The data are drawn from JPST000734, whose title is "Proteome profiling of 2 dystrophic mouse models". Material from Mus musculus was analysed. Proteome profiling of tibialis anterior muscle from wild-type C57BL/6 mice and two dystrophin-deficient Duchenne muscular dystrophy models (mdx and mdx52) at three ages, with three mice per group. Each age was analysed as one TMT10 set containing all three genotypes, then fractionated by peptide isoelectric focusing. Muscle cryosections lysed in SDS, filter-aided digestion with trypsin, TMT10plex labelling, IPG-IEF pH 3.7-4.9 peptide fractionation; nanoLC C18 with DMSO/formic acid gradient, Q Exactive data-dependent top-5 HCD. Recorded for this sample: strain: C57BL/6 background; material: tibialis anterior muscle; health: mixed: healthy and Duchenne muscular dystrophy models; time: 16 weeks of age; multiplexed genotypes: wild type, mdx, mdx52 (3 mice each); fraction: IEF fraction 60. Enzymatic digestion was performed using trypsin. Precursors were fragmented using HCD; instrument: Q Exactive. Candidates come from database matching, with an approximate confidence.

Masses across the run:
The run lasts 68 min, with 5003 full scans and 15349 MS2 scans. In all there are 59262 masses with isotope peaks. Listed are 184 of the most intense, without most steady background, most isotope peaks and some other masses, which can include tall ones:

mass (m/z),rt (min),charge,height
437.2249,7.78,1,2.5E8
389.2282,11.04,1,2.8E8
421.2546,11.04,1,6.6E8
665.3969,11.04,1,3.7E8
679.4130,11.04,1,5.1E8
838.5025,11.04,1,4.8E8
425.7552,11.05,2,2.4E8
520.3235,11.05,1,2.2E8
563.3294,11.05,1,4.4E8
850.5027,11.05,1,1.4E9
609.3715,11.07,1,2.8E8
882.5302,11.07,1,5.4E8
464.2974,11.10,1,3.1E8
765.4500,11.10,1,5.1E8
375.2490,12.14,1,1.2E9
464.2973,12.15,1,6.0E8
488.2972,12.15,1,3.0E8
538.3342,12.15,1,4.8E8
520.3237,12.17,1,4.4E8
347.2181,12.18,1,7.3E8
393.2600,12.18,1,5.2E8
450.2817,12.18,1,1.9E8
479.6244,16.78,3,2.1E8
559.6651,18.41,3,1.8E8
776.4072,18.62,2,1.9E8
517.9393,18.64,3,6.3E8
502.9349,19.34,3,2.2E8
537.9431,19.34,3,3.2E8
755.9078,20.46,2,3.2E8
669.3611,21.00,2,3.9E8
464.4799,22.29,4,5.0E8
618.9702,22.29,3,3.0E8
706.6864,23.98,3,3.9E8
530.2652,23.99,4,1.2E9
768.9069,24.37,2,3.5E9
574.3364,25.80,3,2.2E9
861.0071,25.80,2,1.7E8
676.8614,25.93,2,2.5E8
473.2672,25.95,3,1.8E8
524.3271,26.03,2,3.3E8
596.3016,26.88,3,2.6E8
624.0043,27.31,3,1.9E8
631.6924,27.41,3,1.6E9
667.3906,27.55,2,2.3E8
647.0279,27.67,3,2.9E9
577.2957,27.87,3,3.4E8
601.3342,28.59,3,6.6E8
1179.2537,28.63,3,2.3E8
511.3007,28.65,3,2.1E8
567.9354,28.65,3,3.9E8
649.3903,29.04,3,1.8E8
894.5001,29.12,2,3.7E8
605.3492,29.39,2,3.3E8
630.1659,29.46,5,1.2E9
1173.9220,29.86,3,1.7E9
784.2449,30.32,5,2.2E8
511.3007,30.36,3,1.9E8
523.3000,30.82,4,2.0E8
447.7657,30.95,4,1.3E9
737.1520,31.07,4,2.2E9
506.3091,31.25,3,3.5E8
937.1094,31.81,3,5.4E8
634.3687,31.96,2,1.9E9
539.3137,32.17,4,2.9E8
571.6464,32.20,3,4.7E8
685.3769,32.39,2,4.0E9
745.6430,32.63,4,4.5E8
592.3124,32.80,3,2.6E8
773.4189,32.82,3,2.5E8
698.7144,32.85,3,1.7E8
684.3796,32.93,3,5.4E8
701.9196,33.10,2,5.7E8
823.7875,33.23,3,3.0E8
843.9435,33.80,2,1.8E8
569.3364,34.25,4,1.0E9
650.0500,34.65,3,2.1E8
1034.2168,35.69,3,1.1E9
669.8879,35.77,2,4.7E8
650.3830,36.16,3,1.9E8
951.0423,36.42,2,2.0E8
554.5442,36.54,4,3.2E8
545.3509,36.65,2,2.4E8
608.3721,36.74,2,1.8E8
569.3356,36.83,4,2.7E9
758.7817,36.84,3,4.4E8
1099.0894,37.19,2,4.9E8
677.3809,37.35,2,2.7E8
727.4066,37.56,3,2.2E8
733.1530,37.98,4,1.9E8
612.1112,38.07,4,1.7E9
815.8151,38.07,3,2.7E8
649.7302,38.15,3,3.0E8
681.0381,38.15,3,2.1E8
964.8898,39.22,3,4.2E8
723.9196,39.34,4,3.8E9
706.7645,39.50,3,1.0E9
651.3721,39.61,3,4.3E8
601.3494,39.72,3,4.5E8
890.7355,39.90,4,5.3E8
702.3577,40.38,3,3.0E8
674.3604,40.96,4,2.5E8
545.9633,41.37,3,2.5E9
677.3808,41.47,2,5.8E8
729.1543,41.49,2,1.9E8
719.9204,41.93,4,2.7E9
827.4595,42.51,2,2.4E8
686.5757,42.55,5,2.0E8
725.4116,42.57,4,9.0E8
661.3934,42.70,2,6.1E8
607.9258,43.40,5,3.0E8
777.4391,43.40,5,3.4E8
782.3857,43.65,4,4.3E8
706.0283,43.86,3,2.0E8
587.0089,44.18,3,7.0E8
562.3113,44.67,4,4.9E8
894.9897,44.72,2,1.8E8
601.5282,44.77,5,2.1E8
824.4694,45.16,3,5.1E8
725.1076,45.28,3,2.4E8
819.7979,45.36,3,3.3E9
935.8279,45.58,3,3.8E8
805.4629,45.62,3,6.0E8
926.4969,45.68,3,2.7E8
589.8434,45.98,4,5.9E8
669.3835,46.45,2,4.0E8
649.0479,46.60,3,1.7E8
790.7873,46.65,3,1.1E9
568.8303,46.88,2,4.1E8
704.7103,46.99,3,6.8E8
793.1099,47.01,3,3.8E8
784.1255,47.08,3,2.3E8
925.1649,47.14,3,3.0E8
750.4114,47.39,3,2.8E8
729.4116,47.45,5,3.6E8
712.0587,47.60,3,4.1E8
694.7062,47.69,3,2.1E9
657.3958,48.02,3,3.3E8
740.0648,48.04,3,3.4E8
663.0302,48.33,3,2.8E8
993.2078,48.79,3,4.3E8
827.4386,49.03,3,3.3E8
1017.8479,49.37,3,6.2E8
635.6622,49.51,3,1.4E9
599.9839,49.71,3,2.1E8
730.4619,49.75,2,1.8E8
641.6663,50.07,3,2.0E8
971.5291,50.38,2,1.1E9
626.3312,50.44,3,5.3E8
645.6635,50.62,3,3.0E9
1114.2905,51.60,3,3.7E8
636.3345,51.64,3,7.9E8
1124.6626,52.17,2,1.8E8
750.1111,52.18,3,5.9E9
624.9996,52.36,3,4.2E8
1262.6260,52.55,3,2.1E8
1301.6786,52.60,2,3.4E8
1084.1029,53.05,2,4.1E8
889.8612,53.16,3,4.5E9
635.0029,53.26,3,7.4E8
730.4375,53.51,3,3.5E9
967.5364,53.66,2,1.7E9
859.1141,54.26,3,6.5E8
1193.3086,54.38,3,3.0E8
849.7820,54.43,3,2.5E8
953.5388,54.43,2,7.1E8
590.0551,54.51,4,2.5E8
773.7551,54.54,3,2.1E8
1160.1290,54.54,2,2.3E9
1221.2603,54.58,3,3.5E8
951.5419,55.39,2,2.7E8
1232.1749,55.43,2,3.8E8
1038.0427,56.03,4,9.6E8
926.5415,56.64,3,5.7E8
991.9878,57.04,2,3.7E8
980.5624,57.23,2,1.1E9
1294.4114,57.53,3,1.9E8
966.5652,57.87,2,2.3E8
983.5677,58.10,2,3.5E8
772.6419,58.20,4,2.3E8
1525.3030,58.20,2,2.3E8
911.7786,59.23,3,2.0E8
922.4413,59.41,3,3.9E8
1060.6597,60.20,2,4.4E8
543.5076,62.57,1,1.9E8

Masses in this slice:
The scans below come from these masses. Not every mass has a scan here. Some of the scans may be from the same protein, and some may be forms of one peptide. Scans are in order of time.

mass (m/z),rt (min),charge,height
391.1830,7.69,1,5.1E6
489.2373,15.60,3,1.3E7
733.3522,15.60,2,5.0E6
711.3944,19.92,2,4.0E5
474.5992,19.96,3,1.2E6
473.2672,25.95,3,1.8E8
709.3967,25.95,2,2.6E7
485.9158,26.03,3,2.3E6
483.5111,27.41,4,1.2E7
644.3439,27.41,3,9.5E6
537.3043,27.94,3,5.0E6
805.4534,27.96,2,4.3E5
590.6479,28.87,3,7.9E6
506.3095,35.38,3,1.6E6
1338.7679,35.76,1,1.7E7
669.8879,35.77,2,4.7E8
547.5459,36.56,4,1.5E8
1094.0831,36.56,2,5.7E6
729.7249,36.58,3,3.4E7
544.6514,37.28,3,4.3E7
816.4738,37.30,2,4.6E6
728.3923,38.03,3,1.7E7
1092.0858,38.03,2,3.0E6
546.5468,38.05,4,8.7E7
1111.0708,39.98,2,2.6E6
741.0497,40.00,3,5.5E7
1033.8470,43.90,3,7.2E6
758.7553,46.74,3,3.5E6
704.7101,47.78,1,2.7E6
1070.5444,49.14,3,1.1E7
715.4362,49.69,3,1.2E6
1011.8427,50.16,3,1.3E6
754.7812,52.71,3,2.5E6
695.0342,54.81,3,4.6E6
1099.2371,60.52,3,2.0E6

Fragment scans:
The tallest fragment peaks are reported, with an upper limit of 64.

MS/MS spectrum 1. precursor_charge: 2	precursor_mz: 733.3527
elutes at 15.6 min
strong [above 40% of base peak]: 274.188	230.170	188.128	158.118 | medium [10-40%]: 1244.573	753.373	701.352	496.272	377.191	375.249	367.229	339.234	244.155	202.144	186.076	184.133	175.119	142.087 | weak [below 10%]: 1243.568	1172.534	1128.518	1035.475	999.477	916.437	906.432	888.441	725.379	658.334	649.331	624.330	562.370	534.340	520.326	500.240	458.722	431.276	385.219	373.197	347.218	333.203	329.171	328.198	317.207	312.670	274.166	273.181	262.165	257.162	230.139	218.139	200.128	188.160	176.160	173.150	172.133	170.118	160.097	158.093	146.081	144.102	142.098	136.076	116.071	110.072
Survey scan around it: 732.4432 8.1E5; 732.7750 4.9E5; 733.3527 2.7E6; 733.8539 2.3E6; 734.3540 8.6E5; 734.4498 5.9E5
Peak identities: 110.072 imm H; 136.076 imm Y; 158.093 y1-NH3; 175.119 y1; 230.170 cleaved tag; 257.162 y2-NH3; 274.188 y2; 339.234 a1; 367.229 b1; 377.191 b4++; 385.219 y3-H2O; 458.722 b5++; 496.272 b2; 624.330 b3; 649.331 y5-CH4SO; 701.352 precursor-CH4SO++; 725.379 a4; 753.373 b4; 888.441 a5; 906.432 y7-CH4SO; 916.437 b5; 999.477 b6-CH4SO; 1035.475 y8-CH4SO; 1128.518 b7-CH4SO
Shortlist:
1) [TMT6plex]-HEQEYM[Oxidation]EVR [99%]
Protein: Transmembrane emp24 domain-containing protein 2 (Tmed2, Q9R0Q3)

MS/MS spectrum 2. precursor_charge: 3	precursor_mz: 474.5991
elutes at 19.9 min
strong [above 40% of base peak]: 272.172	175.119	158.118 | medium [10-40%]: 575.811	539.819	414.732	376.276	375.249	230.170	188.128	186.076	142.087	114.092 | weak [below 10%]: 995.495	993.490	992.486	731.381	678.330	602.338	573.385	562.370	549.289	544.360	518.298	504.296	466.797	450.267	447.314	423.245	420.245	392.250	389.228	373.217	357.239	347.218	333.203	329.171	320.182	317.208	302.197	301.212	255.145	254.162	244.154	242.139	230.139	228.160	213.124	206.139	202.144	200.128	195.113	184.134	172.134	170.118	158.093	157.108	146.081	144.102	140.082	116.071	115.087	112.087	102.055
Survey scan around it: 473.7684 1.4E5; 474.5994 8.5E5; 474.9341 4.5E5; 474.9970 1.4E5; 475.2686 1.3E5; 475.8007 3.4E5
Peak identities: 102.055 imm E; 112.087 imm R-NH3; 157.108 y1-H2O; 158.093 y1-NH3; 175.119 y1; 230.170 cleaved tag; 254.162 y2-H2O; 255.145 y2-NH3; 272.172 y2; 392.250 a1; 420.245 b1; 518.298 b4++; 549.289 b2; 575.811 b5++; 602.338 int. EK[TMT6plex]D; 678.330 b3; 731.381 int. EEK[TMT6plex]D
Shortlist:
1) [TMT6plex]-W[Trp->Kynurenin]EEK[TMT6plex]DPR [90%]
Protein: NADH dehydrogenase [ubiquinone] 1 alpha subcomplex subunit 8 (Ndufa8, Q9DCJ5)

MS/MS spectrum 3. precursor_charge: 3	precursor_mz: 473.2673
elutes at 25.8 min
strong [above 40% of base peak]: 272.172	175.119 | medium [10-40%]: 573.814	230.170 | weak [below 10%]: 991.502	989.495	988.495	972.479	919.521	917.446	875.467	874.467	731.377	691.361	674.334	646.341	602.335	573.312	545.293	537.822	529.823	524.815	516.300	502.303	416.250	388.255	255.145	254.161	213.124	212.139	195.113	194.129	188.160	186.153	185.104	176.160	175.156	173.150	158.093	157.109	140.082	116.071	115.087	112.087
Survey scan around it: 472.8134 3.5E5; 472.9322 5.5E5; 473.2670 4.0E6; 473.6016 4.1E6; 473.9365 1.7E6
Against scan 2, the neutral mass is about 4.00 Da lighter. The peaks in common include scan 2's y1 and y2. Moved by the same mass, divided by the ion's charge: scan 2's b1 to 416.250, b2 to 545.293, b3 to 674.334, b4++ to 516.300, b5++ to 573.814.
Peak identities: 112.087 imm R-NH3; 157.109 y1-H2O; 158.093 y1-NH3; 175.119 y1; 230.170 cleaved tag; 254.161 y2-H2O; 255.145 y2-NH3; 272.172 y2; 388.255 a1; 416.250 b1; 516.300 b4++; 545.293 b2; 573.814 b5++; 602.335 int. EK[TMT6plex]D; 646.341 a3; 674.334 b3; 731.377 int. EEK[TMT6plex]D
Shortlist:
1) [TMT6plex]-WEEK[TMT6plex]DPR [98%]
Protein: NADH dehydrogenase [ubiquinone] 1 alpha subcomplex subunit 8 (Ndufa8, Q9DCJ5)

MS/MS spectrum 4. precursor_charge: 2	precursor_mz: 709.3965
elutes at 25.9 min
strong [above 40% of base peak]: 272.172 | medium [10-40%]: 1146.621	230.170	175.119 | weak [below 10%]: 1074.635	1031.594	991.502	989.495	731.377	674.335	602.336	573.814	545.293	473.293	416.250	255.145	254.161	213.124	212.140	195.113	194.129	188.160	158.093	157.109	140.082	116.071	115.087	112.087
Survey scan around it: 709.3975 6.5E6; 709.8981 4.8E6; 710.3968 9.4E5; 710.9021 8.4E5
The same neutral mass as scan 3, at another charge and at about the same time. Shared peaks include scan 3's b1, b2, b3, b5++, y1 and y2.
Peak identities: 112.087 imm R-NH3; 157.109 y1-H2O; 158.093 y1-NH3; 175.119 y1; 230.170 cleaved tag; 254.161 y2-H2O; 255.145 y2-NH3; 272.172 y2; 416.250 b1; 473.293 int. K[TMT6plex]D; 545.293 b2; 573.814 b5++; 602.336 int. EK[TMT6plex]D; 674.335 b3; 731.377 int. EEK[TMT6plex]D; 1031.594 b4; 1146.621 b5
Shortlist:
1) [TMT6plex]-WEEK[TMT6plex]DPR [99%]
Protein: NADH dehydrogenase [ubiquinone] 1 alpha subcomplex subunit 8 (Ndufa8, Q9DCJ5)

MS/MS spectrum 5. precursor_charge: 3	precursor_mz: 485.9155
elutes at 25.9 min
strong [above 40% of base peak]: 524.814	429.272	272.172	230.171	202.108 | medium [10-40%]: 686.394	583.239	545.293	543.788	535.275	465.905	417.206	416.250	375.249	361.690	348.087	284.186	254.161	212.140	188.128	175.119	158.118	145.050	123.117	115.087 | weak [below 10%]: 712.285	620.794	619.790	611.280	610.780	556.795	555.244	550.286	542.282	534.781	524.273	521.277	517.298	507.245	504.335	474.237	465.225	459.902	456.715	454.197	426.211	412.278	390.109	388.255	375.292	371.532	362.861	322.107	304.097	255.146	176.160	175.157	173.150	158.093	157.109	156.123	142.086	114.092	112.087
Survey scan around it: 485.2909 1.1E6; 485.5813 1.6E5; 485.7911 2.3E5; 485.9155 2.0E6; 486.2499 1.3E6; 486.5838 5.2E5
Against scan 3, the neutral mass is about 37.94 Da heavier. The peaks in common include scan 3's b1, b2, y1 and y2. Moved by the same mass, divided by the ion's charge: that scan's b3 to 712.285, b4++ to 535.275.
Peak identities: 112.087 imm R-NH3; 157.109 y1-H2O; 158.093 y1-NH3; 175.119 y1; 230.171 cleaved tag; 254.161 y2-H2O; 255.146 y2-NH3; 272.172 y2; 388.255 a1; 416.250 b1; 517.298 a2; 535.275 b4++; 545.293 b2; 712.285 b3
Shortlist:
1) [TMT6plex]-WEEK[TMT6plex]DPR with a calcium ion in place of two protons (+37.947 Da) (unlocalised) [90%]
Protein: NADH dehydrogenase [ubiquinone] 1 alpha subcomplex subunit 8 (Ndufa8, Q9DCJ5)

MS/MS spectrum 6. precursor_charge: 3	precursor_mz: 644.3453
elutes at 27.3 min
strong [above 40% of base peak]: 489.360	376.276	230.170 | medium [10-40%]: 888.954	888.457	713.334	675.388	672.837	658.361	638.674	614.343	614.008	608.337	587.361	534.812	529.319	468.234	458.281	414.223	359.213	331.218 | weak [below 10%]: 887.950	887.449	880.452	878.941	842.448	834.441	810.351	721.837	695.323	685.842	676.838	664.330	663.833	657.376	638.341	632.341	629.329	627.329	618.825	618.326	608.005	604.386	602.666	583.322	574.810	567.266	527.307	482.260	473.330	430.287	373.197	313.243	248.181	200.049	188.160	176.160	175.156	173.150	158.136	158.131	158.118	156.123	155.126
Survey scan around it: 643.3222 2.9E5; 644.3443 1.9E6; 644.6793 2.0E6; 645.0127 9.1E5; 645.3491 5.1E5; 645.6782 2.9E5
Peak identities: 230.170 cleaved tag; 331.218 a1; 359.213 b1; 376.276 y1; 430.287 a2; 458.281 b2; 489.360 y2; 529.319 b3; 587.361 y3-NH3; 604.386 y3; 632.341 int. NC[Carbamidomethyl]K[TMT6plex]; 638.341 precursor-H2O+++; 638.674 precursor-NH3+++; 664.330 b7++; 721.837 b8++; 810.351 b5
Shortlist:
1) [TMT6plex]-EVAENC[Carbamidomethyl]K[TMT6plex]DIK[TMT6plex] with a calcium ion in place of two protons (+37.947 Da); the site is not settled [90%]
Protein: Isocitrate dehydrogenase [NAD] subunit alpha, mitochondrial (Idh3a, Q9D6R2)

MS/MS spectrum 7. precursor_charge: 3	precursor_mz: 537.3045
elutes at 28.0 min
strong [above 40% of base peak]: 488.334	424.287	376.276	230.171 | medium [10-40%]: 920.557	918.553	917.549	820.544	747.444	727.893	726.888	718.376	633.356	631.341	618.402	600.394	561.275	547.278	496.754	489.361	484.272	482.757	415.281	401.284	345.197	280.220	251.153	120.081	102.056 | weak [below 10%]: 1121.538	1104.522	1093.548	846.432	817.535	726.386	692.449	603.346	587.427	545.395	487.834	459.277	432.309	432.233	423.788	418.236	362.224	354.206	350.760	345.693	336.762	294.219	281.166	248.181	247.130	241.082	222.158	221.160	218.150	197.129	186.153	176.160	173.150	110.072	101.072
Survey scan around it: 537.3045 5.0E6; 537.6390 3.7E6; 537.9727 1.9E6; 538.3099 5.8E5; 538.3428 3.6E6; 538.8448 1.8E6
Peak identities: 101.072 imm Q; 102.056 imm E; 120.081 imm F; 230.171 cleaved tag; 251.153 b2++; 345.197 b1; 376.276 y1; 432.233 b5++; 484.272 b2-NH3; 489.361 y2; 496.754 b6++; 561.275 b7++; 600.394 y3-H2O; 618.402 y3; 631.341 b3-NH3; 633.356 y8++; 718.376 b4-NH3; 747.444 y4; 846.432 b5-NH3; 1093.548 a7; 1104.522 b7-NH3; 1121.538 b7
Shortlist:
1) [TMT6plex]-DRFSQEEIK[TMT6plex] [99%]
Protein: Myosin regulatory light chain 11 (Myl11, P97457)

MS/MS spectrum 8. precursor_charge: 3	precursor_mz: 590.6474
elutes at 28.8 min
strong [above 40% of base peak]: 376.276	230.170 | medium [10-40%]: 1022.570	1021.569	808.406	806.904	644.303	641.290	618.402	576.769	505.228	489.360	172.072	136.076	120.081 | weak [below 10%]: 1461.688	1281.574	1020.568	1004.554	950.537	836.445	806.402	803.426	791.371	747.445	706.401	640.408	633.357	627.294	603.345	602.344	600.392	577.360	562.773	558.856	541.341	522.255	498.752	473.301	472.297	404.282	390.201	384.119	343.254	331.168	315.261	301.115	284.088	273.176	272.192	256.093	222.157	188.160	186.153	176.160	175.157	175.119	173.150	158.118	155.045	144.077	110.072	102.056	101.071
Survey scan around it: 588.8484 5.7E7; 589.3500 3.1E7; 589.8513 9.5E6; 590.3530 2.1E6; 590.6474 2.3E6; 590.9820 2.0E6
Against scan 7, this peptide measures about 160.03 Da heavier. Shared peaks include that scan's y1, y2, y3, y4 and y8++. Shifted by that mass, divided by the ion's charge: that scan's b1 to 505.228 (b2 here), b2++ to 331.168 (b3++ here), b6++ to 576.769 (b7++ here), b7 to 1281.574 (b8 here), b7++ to 641.290 (b8++ here).
Peak identities: 101.071 imm Q; 102.056 imm E; 120.081 imm F; 230.170 cleaved tag; 331.168 b3++; 376.276 y1; 390.201 b1; 489.360 y2; 505.228 b2; 576.769 b7++; 600.392 y3-H2O; 618.402 y3; 633.357 y8++; 641.290 b8++; 644.303 b3-NH3; 747.445 y4; 791.371 b4-NH3; 1281.574 b8
Shortlist:
1) [TMT6plex]-C[Carbamidomethyl]DRFSQEEIK[TMT6plex] [99%]
Protein: Myosin regulatory light chain 11 (Myl11, P97457)

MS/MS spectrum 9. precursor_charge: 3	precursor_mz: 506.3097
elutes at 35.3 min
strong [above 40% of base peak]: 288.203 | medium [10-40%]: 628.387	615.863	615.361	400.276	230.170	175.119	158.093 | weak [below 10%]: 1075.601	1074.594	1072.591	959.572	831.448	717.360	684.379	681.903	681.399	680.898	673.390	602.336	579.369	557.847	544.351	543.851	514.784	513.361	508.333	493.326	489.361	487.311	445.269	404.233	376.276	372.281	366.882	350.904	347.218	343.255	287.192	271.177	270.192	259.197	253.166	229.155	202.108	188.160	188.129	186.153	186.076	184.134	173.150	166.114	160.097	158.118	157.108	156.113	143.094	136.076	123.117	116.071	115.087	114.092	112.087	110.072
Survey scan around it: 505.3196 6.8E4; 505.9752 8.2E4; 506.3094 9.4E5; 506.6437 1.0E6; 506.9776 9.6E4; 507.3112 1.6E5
Peak identities: 112.087 imm R-NH3; 157.108 y1-H2O; 158.093 y1-NH3; 175.119 y1; 230.170 cleaved tag; 259.197 a1; 270.192 y2-H2O; 271.177 y2-NH3; 287.192 b1; 288.203 y2; 372.281 a2; 400.276 b2; 445.269 y5++; 487.311 int. K[TMT6plex]E; 493.326 b5++; 513.361 b3; 557.847 b6++; 602.336 int. DK[TMT6plex]E; 615.361 b7++; 615.863 y8++; 628.387 b4; 717.360 int. DK[TMT6plex]ED
Shortlist:
1) [TMT6plex]-GIIDK[TMT6plex]EDLR [99%]
Protein: Myosin regulatory light chain 11 (Myl11, P97457)

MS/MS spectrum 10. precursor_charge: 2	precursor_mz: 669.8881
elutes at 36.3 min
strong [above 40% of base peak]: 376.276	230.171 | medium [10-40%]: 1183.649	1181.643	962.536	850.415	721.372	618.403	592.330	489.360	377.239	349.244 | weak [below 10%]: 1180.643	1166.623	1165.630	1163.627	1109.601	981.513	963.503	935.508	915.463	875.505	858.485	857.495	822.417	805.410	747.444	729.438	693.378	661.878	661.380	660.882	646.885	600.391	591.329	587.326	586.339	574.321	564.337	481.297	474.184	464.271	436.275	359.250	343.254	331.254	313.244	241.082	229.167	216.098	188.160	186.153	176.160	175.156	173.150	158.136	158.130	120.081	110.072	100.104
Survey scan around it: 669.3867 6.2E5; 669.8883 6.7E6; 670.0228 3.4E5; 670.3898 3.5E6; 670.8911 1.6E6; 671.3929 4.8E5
Against scan 7, the neutral mass is about 271.13 Da lighter. Recurring here: that scan's y1, y2, y3 and y4. Moved by the same mass: that scan's b7 to 850.415 (b5 here).
Peak identities: 120.081 imm F; 216.098 int. SQ; 230.171 cleaved tag; 349.244 a1; 359.250 y1-NH3; 376.276 y1; 377.239 b1; 436.275 a2; 464.271 b2; 474.184 int. SQEE; 489.360 y2; 564.337 a3; 574.321 b3-H2O; 592.330 b3; 600.391 y3-H2O; 618.403 y3; 660.882 precursor-H2O++; 661.380 precursor-NH3++; 661.878 precursor-NH3++ isotope; 693.378 a4; 721.372 b4; 729.438 y4-H2O; 747.444 y4; 822.417 a5; 850.415 b5; 857.495 y5-H2O; 858.485 y5-NH3; 875.505 y5; 935.508 a6; 962.536 y6; 963.503 b6
Shortlist:
1) [TMT6plex]-FSQEEIK[TMT6plex] [90%]
2) [TMT6plex]-FSQEELK[TMT6plex] [10%]
These differ only by I and L, which have the same mass.
Protein: Myosin regulatory light chain 11 (Myl11, P97457) (or a close relative)

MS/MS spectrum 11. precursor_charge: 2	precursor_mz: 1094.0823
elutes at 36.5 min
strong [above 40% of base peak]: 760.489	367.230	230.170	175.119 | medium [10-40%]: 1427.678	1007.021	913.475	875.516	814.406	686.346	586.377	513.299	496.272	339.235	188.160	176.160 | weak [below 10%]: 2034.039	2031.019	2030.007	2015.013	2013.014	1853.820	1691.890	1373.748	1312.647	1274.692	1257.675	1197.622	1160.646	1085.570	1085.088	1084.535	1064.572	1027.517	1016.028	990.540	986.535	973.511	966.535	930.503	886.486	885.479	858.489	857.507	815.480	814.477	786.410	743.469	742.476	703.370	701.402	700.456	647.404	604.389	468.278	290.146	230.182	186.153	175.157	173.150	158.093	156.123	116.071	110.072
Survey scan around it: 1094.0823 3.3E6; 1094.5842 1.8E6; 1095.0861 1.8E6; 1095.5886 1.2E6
Peak identities: 110.072 imm H; 158.093 y1-NH3; 175.119 y1; 230.170 cleaved tag; 290.146 y2; 339.235 a1; 367.230 b1; 468.278 a2; 496.272 b2; 586.377 int. DIK[TMT6plex]; 647.404 y3; 686.346 b3; 701.402 int. DDIK[TMT6plex]; 742.476 y4-H2O; 760.489 y4; 786.410 a4; 814.406 b4; 857.507 y5-H2O; 858.489 y5-NH3; 875.516 y5; 885.479 a5; 886.486 a5 isotope; 913.475 b5; 973.511 y6-NH3; 990.540 y6; 1007.021 b13++; 1027.517 b6; 1084.535 b7; 1085.570 precursor-NH3++; 1160.646 y8; 1197.622 b8; 1257.675 y9-NH3; 1274.692 y9; 1312.647 b9; 1373.748 y10; 1427.678 b10; 1691.890 y12
Shortlist:
1) [TMT6plex]-HEW[Trp->Kynurenin]QVNGLDDIK[TMT6plex]DR [90%]
Protein: Cofilin-2 (Cfl2, P45591)

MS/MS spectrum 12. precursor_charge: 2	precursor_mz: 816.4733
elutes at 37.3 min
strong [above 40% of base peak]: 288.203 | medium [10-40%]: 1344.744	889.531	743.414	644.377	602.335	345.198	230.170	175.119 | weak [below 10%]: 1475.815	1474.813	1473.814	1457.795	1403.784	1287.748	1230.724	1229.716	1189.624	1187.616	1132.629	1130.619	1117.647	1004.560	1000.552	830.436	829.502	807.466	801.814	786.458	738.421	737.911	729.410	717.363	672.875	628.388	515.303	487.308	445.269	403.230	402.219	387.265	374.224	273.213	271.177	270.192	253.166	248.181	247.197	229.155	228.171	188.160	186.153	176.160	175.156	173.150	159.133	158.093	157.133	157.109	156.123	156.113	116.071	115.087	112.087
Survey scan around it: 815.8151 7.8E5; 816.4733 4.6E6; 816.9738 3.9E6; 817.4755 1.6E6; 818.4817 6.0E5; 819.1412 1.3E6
Compared with scan 9, the neutral mass is about 115.02 Da heavier. Recurring here: that scan's y1, y2 and y5++. Shifted by that mass, divided by the ion's charge: that scan's b1 to 402.219 (b2 here), b2 to 515.303 (b3 here), b3 to 628.388 (b4 here), b4 to 743.414 (b5 here), b7++ to 672.875 (b8++ here).
Peak identities: 112.087 imm R-NH3; 157.109 y1-H2O; 158.093 y1-NH3; 175.119 y1; 230.170 cleaved tag; 270.192 y2-H2O; 271.177 y2-NH3; 288.203 y2; 345.198 b1; 374.224 a2; 402.219 b2; 403.230 y3; 445.269 y5++; 487.308 a3; 515.303 b3; 602.335 int. DK[TMT6plex]E; 628.388 b4; 644.377 y9++; 672.875 b8++; 717.363 int. DK[TMT6plex]ED; 729.410 b9++; 743.414 b5; 807.466 precursor-H2O++; 889.531 y5; 1004.560 y6; 1117.647 y7; 1229.716 b7; 1230.724 y8; 1287.748 y9; 1344.744 b8
Shortlist:
1) [TMT6plex]-DGIIDK[TMT6plex]EDLR [99%]
Protein: Myosin regulatory light chain 11 (Myl11, P97457)

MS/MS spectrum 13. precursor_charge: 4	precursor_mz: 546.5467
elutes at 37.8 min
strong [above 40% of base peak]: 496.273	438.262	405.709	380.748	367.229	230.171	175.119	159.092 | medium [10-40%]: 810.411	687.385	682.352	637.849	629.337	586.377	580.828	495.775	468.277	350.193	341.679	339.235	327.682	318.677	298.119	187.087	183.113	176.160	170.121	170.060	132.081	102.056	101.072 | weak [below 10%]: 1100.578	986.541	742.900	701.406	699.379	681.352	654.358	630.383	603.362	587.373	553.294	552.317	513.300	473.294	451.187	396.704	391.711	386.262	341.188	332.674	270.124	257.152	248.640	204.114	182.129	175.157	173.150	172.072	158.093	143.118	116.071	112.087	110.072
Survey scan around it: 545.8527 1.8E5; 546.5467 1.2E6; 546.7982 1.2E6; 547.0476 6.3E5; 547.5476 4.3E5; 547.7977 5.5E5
Against scan 11, this peptide measures about 3.99 Da lighter. Recurring here: that scan's b1, b2 and y1. Shifted by that mass: scan 11's b3 to 682.352, b4 to 810.411.
Peak identities: 101.072 imm Q; 102.056 imm E; 110.072 imm H; 112.087 imm R-NH3; 158.093 y1-NH3; 159.092 imm W; 172.072 int. NG; 175.119 y1; 230.171 cleaved tag; 248.640 b2++; 332.674 b3-H2O++; 339.235 a1; 341.679 b3++; 367.229 b1; 380.748 y4++; 396.704 b4-H2O++; 405.709 b4++; 438.262 y5++; 468.277 a2; 473.294 int. K[TMT6plex]D; 495.775 y6++; 496.273 b2; 552.317 y7++; 580.828 y8++; 586.377 int. DIK[TMT6plex]; 629.337 y9-NH3++; 630.383 y3-NH3; 637.849 y9++; 654.358 a3; 682.352 b3; 687.385 y10++; 701.406 int. DDIK[TMT6plex]; 742.900 y11-NH3++; 810.411 b4
Shortlist:
1) [TMT6plex]-HEWQVNGLDDIK[TMT6plex]DR [99%]
Protein: Cofilin-2 (Cfl2, P45591)

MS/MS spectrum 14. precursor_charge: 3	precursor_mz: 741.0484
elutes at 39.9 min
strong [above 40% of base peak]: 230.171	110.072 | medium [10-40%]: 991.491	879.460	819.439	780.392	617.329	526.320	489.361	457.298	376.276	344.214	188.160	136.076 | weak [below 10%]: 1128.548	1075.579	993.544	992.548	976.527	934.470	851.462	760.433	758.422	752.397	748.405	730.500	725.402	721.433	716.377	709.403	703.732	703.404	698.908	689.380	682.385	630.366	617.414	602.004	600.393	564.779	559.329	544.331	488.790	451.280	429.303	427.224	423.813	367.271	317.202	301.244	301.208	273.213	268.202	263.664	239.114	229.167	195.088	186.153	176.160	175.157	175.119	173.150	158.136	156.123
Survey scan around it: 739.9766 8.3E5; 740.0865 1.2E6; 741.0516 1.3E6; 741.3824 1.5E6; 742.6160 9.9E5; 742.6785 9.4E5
Peak identities: 110.072 imm H; 136.076 imm Y; 230.171 cleaved tag; 344.214 b1; 429.303 a2; 457.298 b2; 544.331 int. DAK[TMT6plex]; 564.779 y8++; 617.329 b3; 748.405 y4; 752.397 a4; 780.392 b4; 819.439 y5; 851.462 a5; 879.460 b5; 934.470 y6; 991.491 y7; 992.548 b6; 993.544 b6 isotope; 1075.579 b7-H2O; 1128.548 y8
Shortlist:
1) [TMT6plex]-NIC[Carbamidomethyl]YVITHGDAK[TMT6plex]DQE [99%]
Protein: Myosin regulatory light chain 11 (Myl11, P97457)

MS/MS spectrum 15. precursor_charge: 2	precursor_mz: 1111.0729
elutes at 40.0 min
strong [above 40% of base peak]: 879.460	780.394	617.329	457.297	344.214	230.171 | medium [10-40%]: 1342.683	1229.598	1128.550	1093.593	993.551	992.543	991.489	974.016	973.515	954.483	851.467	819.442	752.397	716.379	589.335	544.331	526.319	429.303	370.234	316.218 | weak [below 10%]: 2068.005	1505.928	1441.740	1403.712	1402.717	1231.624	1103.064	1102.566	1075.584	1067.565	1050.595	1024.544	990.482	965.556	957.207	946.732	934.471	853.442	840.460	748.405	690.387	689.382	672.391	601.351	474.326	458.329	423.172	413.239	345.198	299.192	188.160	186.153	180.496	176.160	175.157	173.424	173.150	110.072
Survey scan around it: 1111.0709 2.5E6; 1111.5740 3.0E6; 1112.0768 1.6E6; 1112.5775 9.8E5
The same neutral mass as scan 14, at another charge and at about the same time. The peaks in common include that scan's b4, b5, b6, y4, y5, y6, y7 and y8.
Peak identities: 110.072 imm H; 230.171 cleaved tag; 316.218 a1; 344.214 b1; 423.172 int. C[Carbamidomethyl]YV; 429.303 a2; 457.297 b2; 544.331 int. DAK[TMT6plex]; 589.335 a3; 601.351 int. K[TMT6plex]DQ; 617.329 b3; 672.391 int. AK[TMT6plex]DQ; 748.405 y4; 752.397 a4; 780.394 b4; 819.442 y5; 851.467 a5; 879.460 b5; 934.471 y6; 973.515 b13++; 974.016 b13++ isotope; 991.489 y7; 992.543 b6; 1075.584 b7-H2O; 1093.593 b7; 1102.566 precursor-NH3++; 1103.064 precursor-NH3++ isotope; 1128.550 y8; 1229.598 y9; 1342.683 y10; 1441.740 y11
Shortlist:
1) [TMT6plex]-NIC[Carbamidomethyl]YVITHGDAK[TMT6plex]DQE [99%]
Protein: Myosin regulatory light chain 11 (Myl11, P97457)

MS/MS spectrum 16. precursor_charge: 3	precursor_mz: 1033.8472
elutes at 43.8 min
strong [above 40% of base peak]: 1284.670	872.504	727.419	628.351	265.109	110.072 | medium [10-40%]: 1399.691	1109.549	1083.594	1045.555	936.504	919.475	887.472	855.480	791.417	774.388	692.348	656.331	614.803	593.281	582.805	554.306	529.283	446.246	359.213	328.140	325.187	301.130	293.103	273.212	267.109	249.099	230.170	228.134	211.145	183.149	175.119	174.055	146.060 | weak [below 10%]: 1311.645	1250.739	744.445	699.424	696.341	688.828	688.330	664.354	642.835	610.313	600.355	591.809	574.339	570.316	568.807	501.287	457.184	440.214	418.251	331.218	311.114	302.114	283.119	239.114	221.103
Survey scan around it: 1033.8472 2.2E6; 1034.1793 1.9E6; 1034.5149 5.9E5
Peak identities: no assignments
Shortlist: no peptide assigned

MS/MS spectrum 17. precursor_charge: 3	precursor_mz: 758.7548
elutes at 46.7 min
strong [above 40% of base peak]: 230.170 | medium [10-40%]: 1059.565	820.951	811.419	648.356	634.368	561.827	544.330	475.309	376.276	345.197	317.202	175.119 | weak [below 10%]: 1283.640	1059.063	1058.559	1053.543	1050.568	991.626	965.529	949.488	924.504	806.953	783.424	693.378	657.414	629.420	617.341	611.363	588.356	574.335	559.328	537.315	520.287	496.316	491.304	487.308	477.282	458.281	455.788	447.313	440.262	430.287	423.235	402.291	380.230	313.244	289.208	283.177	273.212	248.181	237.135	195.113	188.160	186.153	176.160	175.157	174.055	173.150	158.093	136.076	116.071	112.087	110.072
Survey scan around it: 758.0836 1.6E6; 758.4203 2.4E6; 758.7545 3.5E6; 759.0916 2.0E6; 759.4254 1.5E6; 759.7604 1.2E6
Peak identities: 112.087 imm R-NH3; 136.076 imm Y; 158.093 y1-NH3; 175.119 y1; 195.113 int. PP; 230.170 cleaved tag; 317.202 a1; 345.197 b1; 423.235 y4-NH3; 430.287 a2; 440.262 y4; 458.281 b2; 487.308 int. EK[TMT6plex]; 496.316 y7++; 520.287 y5-NH3; 537.315 y5; 588.356 int. TEK[TMT6plex]; 611.363 y9++; 617.341 y6-NH3; 634.368 y6; 648.356 b3; 783.424 a4; 811.419 b4; 820.951 b9++; 924.504 b5; 965.529 y14++; 991.626 y7; 1050.568 b14++; 1053.543 b6; 1283.640 b8
Shortlist:
1) [TMT6plex]-DLW[Trp->Kynurenin]YLETEK[TMT6plex]PPPPAR [90%]
Protein: Host cell factor 1 (Hcfc1, Q61191)

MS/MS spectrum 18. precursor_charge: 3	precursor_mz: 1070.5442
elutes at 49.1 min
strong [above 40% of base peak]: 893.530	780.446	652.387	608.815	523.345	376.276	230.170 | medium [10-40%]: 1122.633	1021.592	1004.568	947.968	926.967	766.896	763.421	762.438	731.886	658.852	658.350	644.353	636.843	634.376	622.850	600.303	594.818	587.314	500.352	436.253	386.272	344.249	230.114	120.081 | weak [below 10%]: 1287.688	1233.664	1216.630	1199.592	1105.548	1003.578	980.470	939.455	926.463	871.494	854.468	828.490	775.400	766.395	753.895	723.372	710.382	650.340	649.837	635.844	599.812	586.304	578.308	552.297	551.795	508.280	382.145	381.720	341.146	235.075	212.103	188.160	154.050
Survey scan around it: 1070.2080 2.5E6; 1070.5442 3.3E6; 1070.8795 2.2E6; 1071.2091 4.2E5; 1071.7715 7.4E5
Peak identities: 120.081 imm F; 212.103 int. QT-H2O; 230.114 int. QT; 230.170 cleaved tag; 235.075 int. SM[Oxidation]; 376.276 y1; 381.720 y4-H2O++; 382.145 int. FSM[Oxidation]; 386.272 b1; 523.345 y2; 599.812 b10-H2O++; 600.303 b10-NH3++; 608.815 b10++; 634.376 y3-H2O; 649.837 b11-NH3++; 650.340 b11-NH3++ isotope; 652.387 y3; 658.350 b11++; 658.852 b11++ isotope; 723.372 b12-NH3++; 731.886 b12++; 762.438 y4-H2O; 763.421 y4-NH3; 766.395 b13-H2O++; 766.896 b13-H2O++ isotope; 775.400 b13++; 780.446 y4; 893.530 y5; 1003.578 y6-H2O; 1004.568 y6-NH3; 1021.592 y6; 1122.633 y7; 1199.592 b10-NH3; 1216.630 b10; 1233.664 y8-NH3
Shortlist:
1) [TMT6plex]-RRAGAEGSSN[Deamidated]VFSM[Oxidation]FDQTQIQEFK[TMT6plex] as its M+1 isotope [90%]
Protein: Myosin regulatory light chain 11 (Myl11, P97457)

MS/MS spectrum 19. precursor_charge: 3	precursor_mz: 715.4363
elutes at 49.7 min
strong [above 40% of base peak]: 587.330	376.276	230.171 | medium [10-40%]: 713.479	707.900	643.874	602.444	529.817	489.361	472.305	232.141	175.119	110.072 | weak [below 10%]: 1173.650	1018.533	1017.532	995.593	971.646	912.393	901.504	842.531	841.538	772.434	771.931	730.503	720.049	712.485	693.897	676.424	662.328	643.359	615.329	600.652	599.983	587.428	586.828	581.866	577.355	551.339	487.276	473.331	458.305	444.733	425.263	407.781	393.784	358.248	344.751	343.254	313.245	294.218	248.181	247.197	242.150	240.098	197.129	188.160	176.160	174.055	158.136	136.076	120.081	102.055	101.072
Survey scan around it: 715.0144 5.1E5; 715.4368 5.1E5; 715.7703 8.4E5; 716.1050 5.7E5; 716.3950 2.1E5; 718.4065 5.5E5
Peak identities: 101.072 imm Q; 102.055 imm E; 230.171 cleaved tag; 242.150 int. IQ; 294.218 b1++; 358.248 b2++; 376.276 y1; 407.781 b3++; 472.305 b4++; 489.361 y2; 529.817 b5++; 587.330 b6++; 587.428 b1; 602.444 y3; 643.874 b7++; 707.900 b8++; 713.479 y4-NH3; 730.503 y4; 771.931 b9++; 772.434 b9++ isotope; 841.538 y5-NH3; 971.646 y6; 1173.650 b6
Shortlist:
1) [TMT6plex]-K[TMT6plex]QVEDDIQQLLK[TMT6plex] [99%]
Protein: 26S proteasome regulatory subunit 7 (Psmc2, P46471)

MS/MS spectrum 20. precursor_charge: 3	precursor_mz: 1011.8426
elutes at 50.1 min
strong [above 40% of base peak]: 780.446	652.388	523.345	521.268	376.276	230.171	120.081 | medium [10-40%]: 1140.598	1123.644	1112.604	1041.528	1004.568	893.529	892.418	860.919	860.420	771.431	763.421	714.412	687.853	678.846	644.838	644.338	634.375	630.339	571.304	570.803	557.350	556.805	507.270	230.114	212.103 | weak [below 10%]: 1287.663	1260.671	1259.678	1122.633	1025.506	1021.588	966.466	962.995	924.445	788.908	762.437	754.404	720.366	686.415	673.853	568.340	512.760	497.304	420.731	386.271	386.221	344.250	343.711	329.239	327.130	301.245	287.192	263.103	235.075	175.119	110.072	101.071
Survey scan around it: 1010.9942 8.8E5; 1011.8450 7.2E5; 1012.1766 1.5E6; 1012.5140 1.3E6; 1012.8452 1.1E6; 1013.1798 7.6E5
Peak identities: 101.071 imm Q; 120.081 imm F; 212.103 int. QT-H2O; 230.114 int. QT; 230.171 cleaved tag; 235.075 int. SM[Oxidation]; 263.103 int. FD; 327.130 int. AEGS[Dehydrated]; 376.276 y1; 386.221 b6++; 386.271 b1; 420.731 b7++; 497.304 b3-NH3; 512.760 b9-NH3++; 521.268 b9++; 523.345 y2; 568.340 b4-NH3; 570.803 b10++; 571.304 b10++ isotope; 634.375 y3-H2O; 644.338 b11++; 644.838 b11++ isotope; 652.388 y3; 678.846 b12-H2O++; 686.415 a5; 687.853 b12++; 714.412 b5; 754.404 b6-NH3; 762.437 y4-H2O; 763.421 y4-NH3; 771.431 b6; 780.446 y4; 892.418 b15++; 893.529 y5; 1004.568 y6-NH3; 1021.588 y6; 1041.528 b9; 1112.604 a10; 1122.633 y7; 1140.598 b10; 1259.678 a11; 1260.671 a11 isotope; 1287.663 b11
Shortlist:
1) [TMT6plex]-RAGAEGS[Dehydrated]SNVFSM[Oxidation]FDQTQIQEFK[TMT6plex] [80%]
2) [TMT6plex]-RAGAEGSS[Dehydrated]NVFSM[Oxidation]FDQTQIQEFK[TMT6plex] [10%]
These differ only in where the modification sits.
Protein: Myosin regulatory light chain 11 (Myl11, P97457)

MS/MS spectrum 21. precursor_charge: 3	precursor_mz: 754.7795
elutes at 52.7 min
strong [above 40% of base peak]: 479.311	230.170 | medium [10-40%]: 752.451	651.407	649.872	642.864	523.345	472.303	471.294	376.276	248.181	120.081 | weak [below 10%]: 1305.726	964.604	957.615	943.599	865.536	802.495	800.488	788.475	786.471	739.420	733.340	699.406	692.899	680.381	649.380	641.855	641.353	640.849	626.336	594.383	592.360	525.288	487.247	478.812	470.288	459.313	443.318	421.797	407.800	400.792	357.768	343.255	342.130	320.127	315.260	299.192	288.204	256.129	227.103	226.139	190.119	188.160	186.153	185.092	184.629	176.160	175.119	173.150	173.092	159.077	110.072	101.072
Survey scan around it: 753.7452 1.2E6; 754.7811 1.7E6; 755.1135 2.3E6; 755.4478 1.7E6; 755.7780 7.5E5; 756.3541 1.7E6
Peak identities: no assignments
Shortlist: unidentified

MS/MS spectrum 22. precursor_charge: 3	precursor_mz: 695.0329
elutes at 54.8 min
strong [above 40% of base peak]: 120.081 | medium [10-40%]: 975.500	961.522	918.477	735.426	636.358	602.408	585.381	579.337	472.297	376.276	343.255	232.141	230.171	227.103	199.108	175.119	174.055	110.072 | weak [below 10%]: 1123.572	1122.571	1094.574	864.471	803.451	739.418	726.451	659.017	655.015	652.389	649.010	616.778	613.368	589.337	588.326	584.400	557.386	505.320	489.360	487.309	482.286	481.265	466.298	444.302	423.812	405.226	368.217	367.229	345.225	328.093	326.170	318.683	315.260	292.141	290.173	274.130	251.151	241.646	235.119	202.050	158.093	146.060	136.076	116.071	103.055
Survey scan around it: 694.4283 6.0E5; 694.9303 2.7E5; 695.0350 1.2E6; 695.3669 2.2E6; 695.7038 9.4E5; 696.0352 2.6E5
Peak identities: 110.072 imm H; 120.081 imm F; 158.093 y1-NH3; 175.119 y1; 199.108 int. PE-CO; 227.103 int. PE; 230.171 cleaved tag; 232.141 y2; 235.119 int. PH; 241.646 y4++; 251.151 int. HI; 290.173 y5++; 292.141 int. GPH; 315.260 a1; 318.683 y6++; 326.170 int. PEV; 343.255 b1; 345.225 y3; 368.217 y7++; 405.226 int. GPHI; 444.302 a2; 472.297 b2; 481.265 y9++; 482.286 y4; 557.386 a3; 579.337 y5; 585.381 b3; 636.358 y6; 735.426 y7; 803.451 b4; 864.471 y8; 918.477 b5; 961.522 y9; 975.500 b6; 1094.574 a7; 1122.571 b7; 1123.572 b7 isotope
Shortlist:
1) [TMT6plex]-LEIW[Dioxidation]DGFPEVGPHIGR [90%]
Protein: Neuropilin-1 (Nrp1, P97333)

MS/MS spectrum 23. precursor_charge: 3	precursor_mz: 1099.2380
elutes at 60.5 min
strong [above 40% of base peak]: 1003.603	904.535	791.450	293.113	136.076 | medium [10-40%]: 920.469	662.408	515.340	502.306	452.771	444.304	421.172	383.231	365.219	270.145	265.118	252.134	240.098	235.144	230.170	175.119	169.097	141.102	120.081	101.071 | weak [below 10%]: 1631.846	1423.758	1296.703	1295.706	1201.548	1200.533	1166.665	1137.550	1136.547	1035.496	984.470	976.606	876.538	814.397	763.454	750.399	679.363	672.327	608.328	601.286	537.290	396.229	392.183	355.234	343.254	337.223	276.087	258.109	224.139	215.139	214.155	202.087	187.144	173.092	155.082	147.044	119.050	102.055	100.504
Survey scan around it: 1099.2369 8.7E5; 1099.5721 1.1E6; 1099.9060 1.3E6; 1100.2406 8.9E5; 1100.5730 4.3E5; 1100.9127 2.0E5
Peak identities: 101.071 imm Q; 102.055 imm E; 120.081 imm F; 136.076 imm Y; 141.102 int. PA-CO; 155.082 int. TA-H2O; 169.097 int. PA; 173.092 int. TA; 175.119 y1; 187.144 int. TL-CO; 215.139 int. TL; 230.170 cleaved tag; 240.098 int. EQ-H2O; 252.134 int. PAT-H2O; 258.109 int. EQ; 265.118 int. YE-CO; 270.145 int. PAT; 293.113 int. YE; 343.254 b1; 383.231 int. IPAT; 392.183 int. VYE; 421.172 int. YEQ; 444.304 b2; 515.340 b3; 537.290 y5-CH4SO; 601.286 y5; 608.328 y6-CH4SO; 662.408 b4; 672.327 y6; 679.363 y7-CH4SO; 750.399 y8-CH4SO; 763.454 a5; 791.450 b5; 814.397 y8; 876.538 a6; 904.535 b6; 984.470 y10-CH4SO; 1003.603 b7; 1166.665 b8; 1295.706 b9; 1423.758 b10
Shortlist:
1) [TMT6plex]-LTAFELVYEQIPATLITDSM[Oxidation]AAAAM[Oxidation]AHR [99%]
Protein: Methylthioribose-1-phosphate isomerase (Mri1, Q9CQT1)

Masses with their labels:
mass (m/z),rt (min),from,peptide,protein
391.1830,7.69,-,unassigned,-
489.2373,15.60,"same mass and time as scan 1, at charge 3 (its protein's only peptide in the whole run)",[TMT6plex]-HEQEYM[Oxidation]EVR,Tmed2 (rests on one peptide)
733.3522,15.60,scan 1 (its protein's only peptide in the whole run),[TMT6plex]-HEQEYM[Oxidation]EVR,Tmed2 (rests on one peptide)
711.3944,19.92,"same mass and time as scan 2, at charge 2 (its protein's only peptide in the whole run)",[TMT6plex]-W[Trp->Kynurenin]EEK[TMT6plex]DPR,Ndufa8 (rests on one peptide)
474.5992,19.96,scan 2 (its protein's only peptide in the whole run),[TMT6plex]-W[Trp->Kynurenin]EEK[TMT6plex]DPR,Ndufa8 (rests on one peptide)
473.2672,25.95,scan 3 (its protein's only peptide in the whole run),[TMT6plex]-WEEK[TMT6plex]DPR,Ndufa8 (rests on one peptide)
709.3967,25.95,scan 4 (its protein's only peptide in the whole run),[TMT6plex]-WEEK[TMT6plex]DPR,Ndufa8 (rests on one peptide)
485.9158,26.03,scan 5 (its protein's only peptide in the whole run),[TMT6plex]-WEEK[TMT6plex]DPR with a calcium ion in place of two protons (+37.947 Da) (unlocalised),Ndufa8 (rests on one peptide)
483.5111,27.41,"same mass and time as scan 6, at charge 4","[TMT6plex]-EVAENC[Carbamidomethyl]K[TMT6plex]DIK[TMT6plex], carrying a calcium ion in place of two protons (+37.947 Da) at an undetermined site",Idh3a
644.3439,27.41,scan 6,[TMT6plex]-EVAENC[Carbamidomethyl]K[TMT6plex]DIK[TMT6plex] + a calcium ion in place of two protons (+37.947 Da) (site open),Idh3a
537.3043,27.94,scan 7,[TMT6plex]-DRFSQEEIK[TMT6plex],Myl11
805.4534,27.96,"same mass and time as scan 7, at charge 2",[TMT6plex]-DRFSQEEIK[TMT6plex],Myl11
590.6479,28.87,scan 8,[TMT6plex]-C[Carbamidomethyl]DRFSQEEIK[TMT6plex],Myl11
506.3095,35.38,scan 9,[TMT6plex]-GIIDK[TMT6plex]EDLR,Myl11
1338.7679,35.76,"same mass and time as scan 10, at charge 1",[TMT6plex]-FSQEEIK[TMT6plex],Myl11 (or a close relative)
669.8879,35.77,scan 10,[TMT6plex]-FSQEEIK[TMT6plex],Myl11 (or a close relative)
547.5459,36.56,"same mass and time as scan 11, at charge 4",[TMT6plex]-HEW[Trp->Kynurenin]QVNGLDDIK[TMT6plex]DR,Cfl2
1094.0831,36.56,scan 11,[TMT6plex]-HEW[Trp->Kynurenin]QVNGLDDIK[TMT6plex]DR,Cfl2
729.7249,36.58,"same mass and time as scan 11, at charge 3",[TMT6plex]-HEW[Trp->Kynurenin]QVNGLDDIK[TMT6plex]DR,Cfl2
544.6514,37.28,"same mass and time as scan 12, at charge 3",[TMT6plex]-DGIIDK[TMT6plex]EDLR,Myl11
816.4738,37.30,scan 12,[TMT6plex]-DGIIDK[TMT6plex]EDLR,Myl11
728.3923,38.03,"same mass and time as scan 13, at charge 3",[TMT6plex]-HEWQVNGLDDIK[TMT6plex]DR,Cfl2
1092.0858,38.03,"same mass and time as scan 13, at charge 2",[TMT6plex]-HEWQVNGLDDIK[TMT6plex]DR,Cfl2
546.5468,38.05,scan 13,[TMT6plex]-HEWQVNGLDDIK[TMT6plex]DR,Cfl2
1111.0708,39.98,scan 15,[TMT6plex]-NIC[Carbamidomethyl]YVITHGDAK[TMT6plex]DQE,Myl11
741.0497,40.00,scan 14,[TMT6plex]-NIC[Carbamidomethyl]YVITHGDAK[TMT6plex]DQE,Myl11
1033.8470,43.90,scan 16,unassigned,-
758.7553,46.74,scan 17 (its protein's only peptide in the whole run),[TMT6plex]-DLW[Trp->Kynurenin]YLETEK[TMT6plex]PPPPAR,Hcfc1 (rests on one peptide)
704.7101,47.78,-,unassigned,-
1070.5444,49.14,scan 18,[TMT6plex]-RRAGAEGSSN[Deamidated]VFSM[Oxidation]FDQTQIQEFK[TMT6plex] as its M+1 isotope,Myl11
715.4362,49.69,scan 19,[TMT6plex]-K[TMT6plex]QVEDDIQQLLK[TMT6plex],Psmc2
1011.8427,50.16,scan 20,[TMT6plex]-RAGAEGS[Dehydrated]SNVFSM[Oxidation]FDQTQIQEFK[TMT6plex] (site uncertain),Myl11
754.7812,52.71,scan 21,unassigned,-
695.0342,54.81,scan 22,[TMT6plex]-LEIW[Dioxidation]DGFPEVGPHIGR,Nrp1
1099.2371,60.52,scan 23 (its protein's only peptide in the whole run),[TMT6plex]-LTAFELVYEQIPATLITDSM[Oxidation]AAAAM[Oxidation]AHR,Mri1 (rests on one peptide)

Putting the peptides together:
- Scans 7, 8, 9, 10, 12, 14, 15, 18 and 20: 8 peptides of Myosin regulatory light chain 11 (Myl11, P97457). These scans cover residues 8-31, 42-51, 128-137 and 155-169 of its 169 residues. 1 of the peptides could also come from a close relative.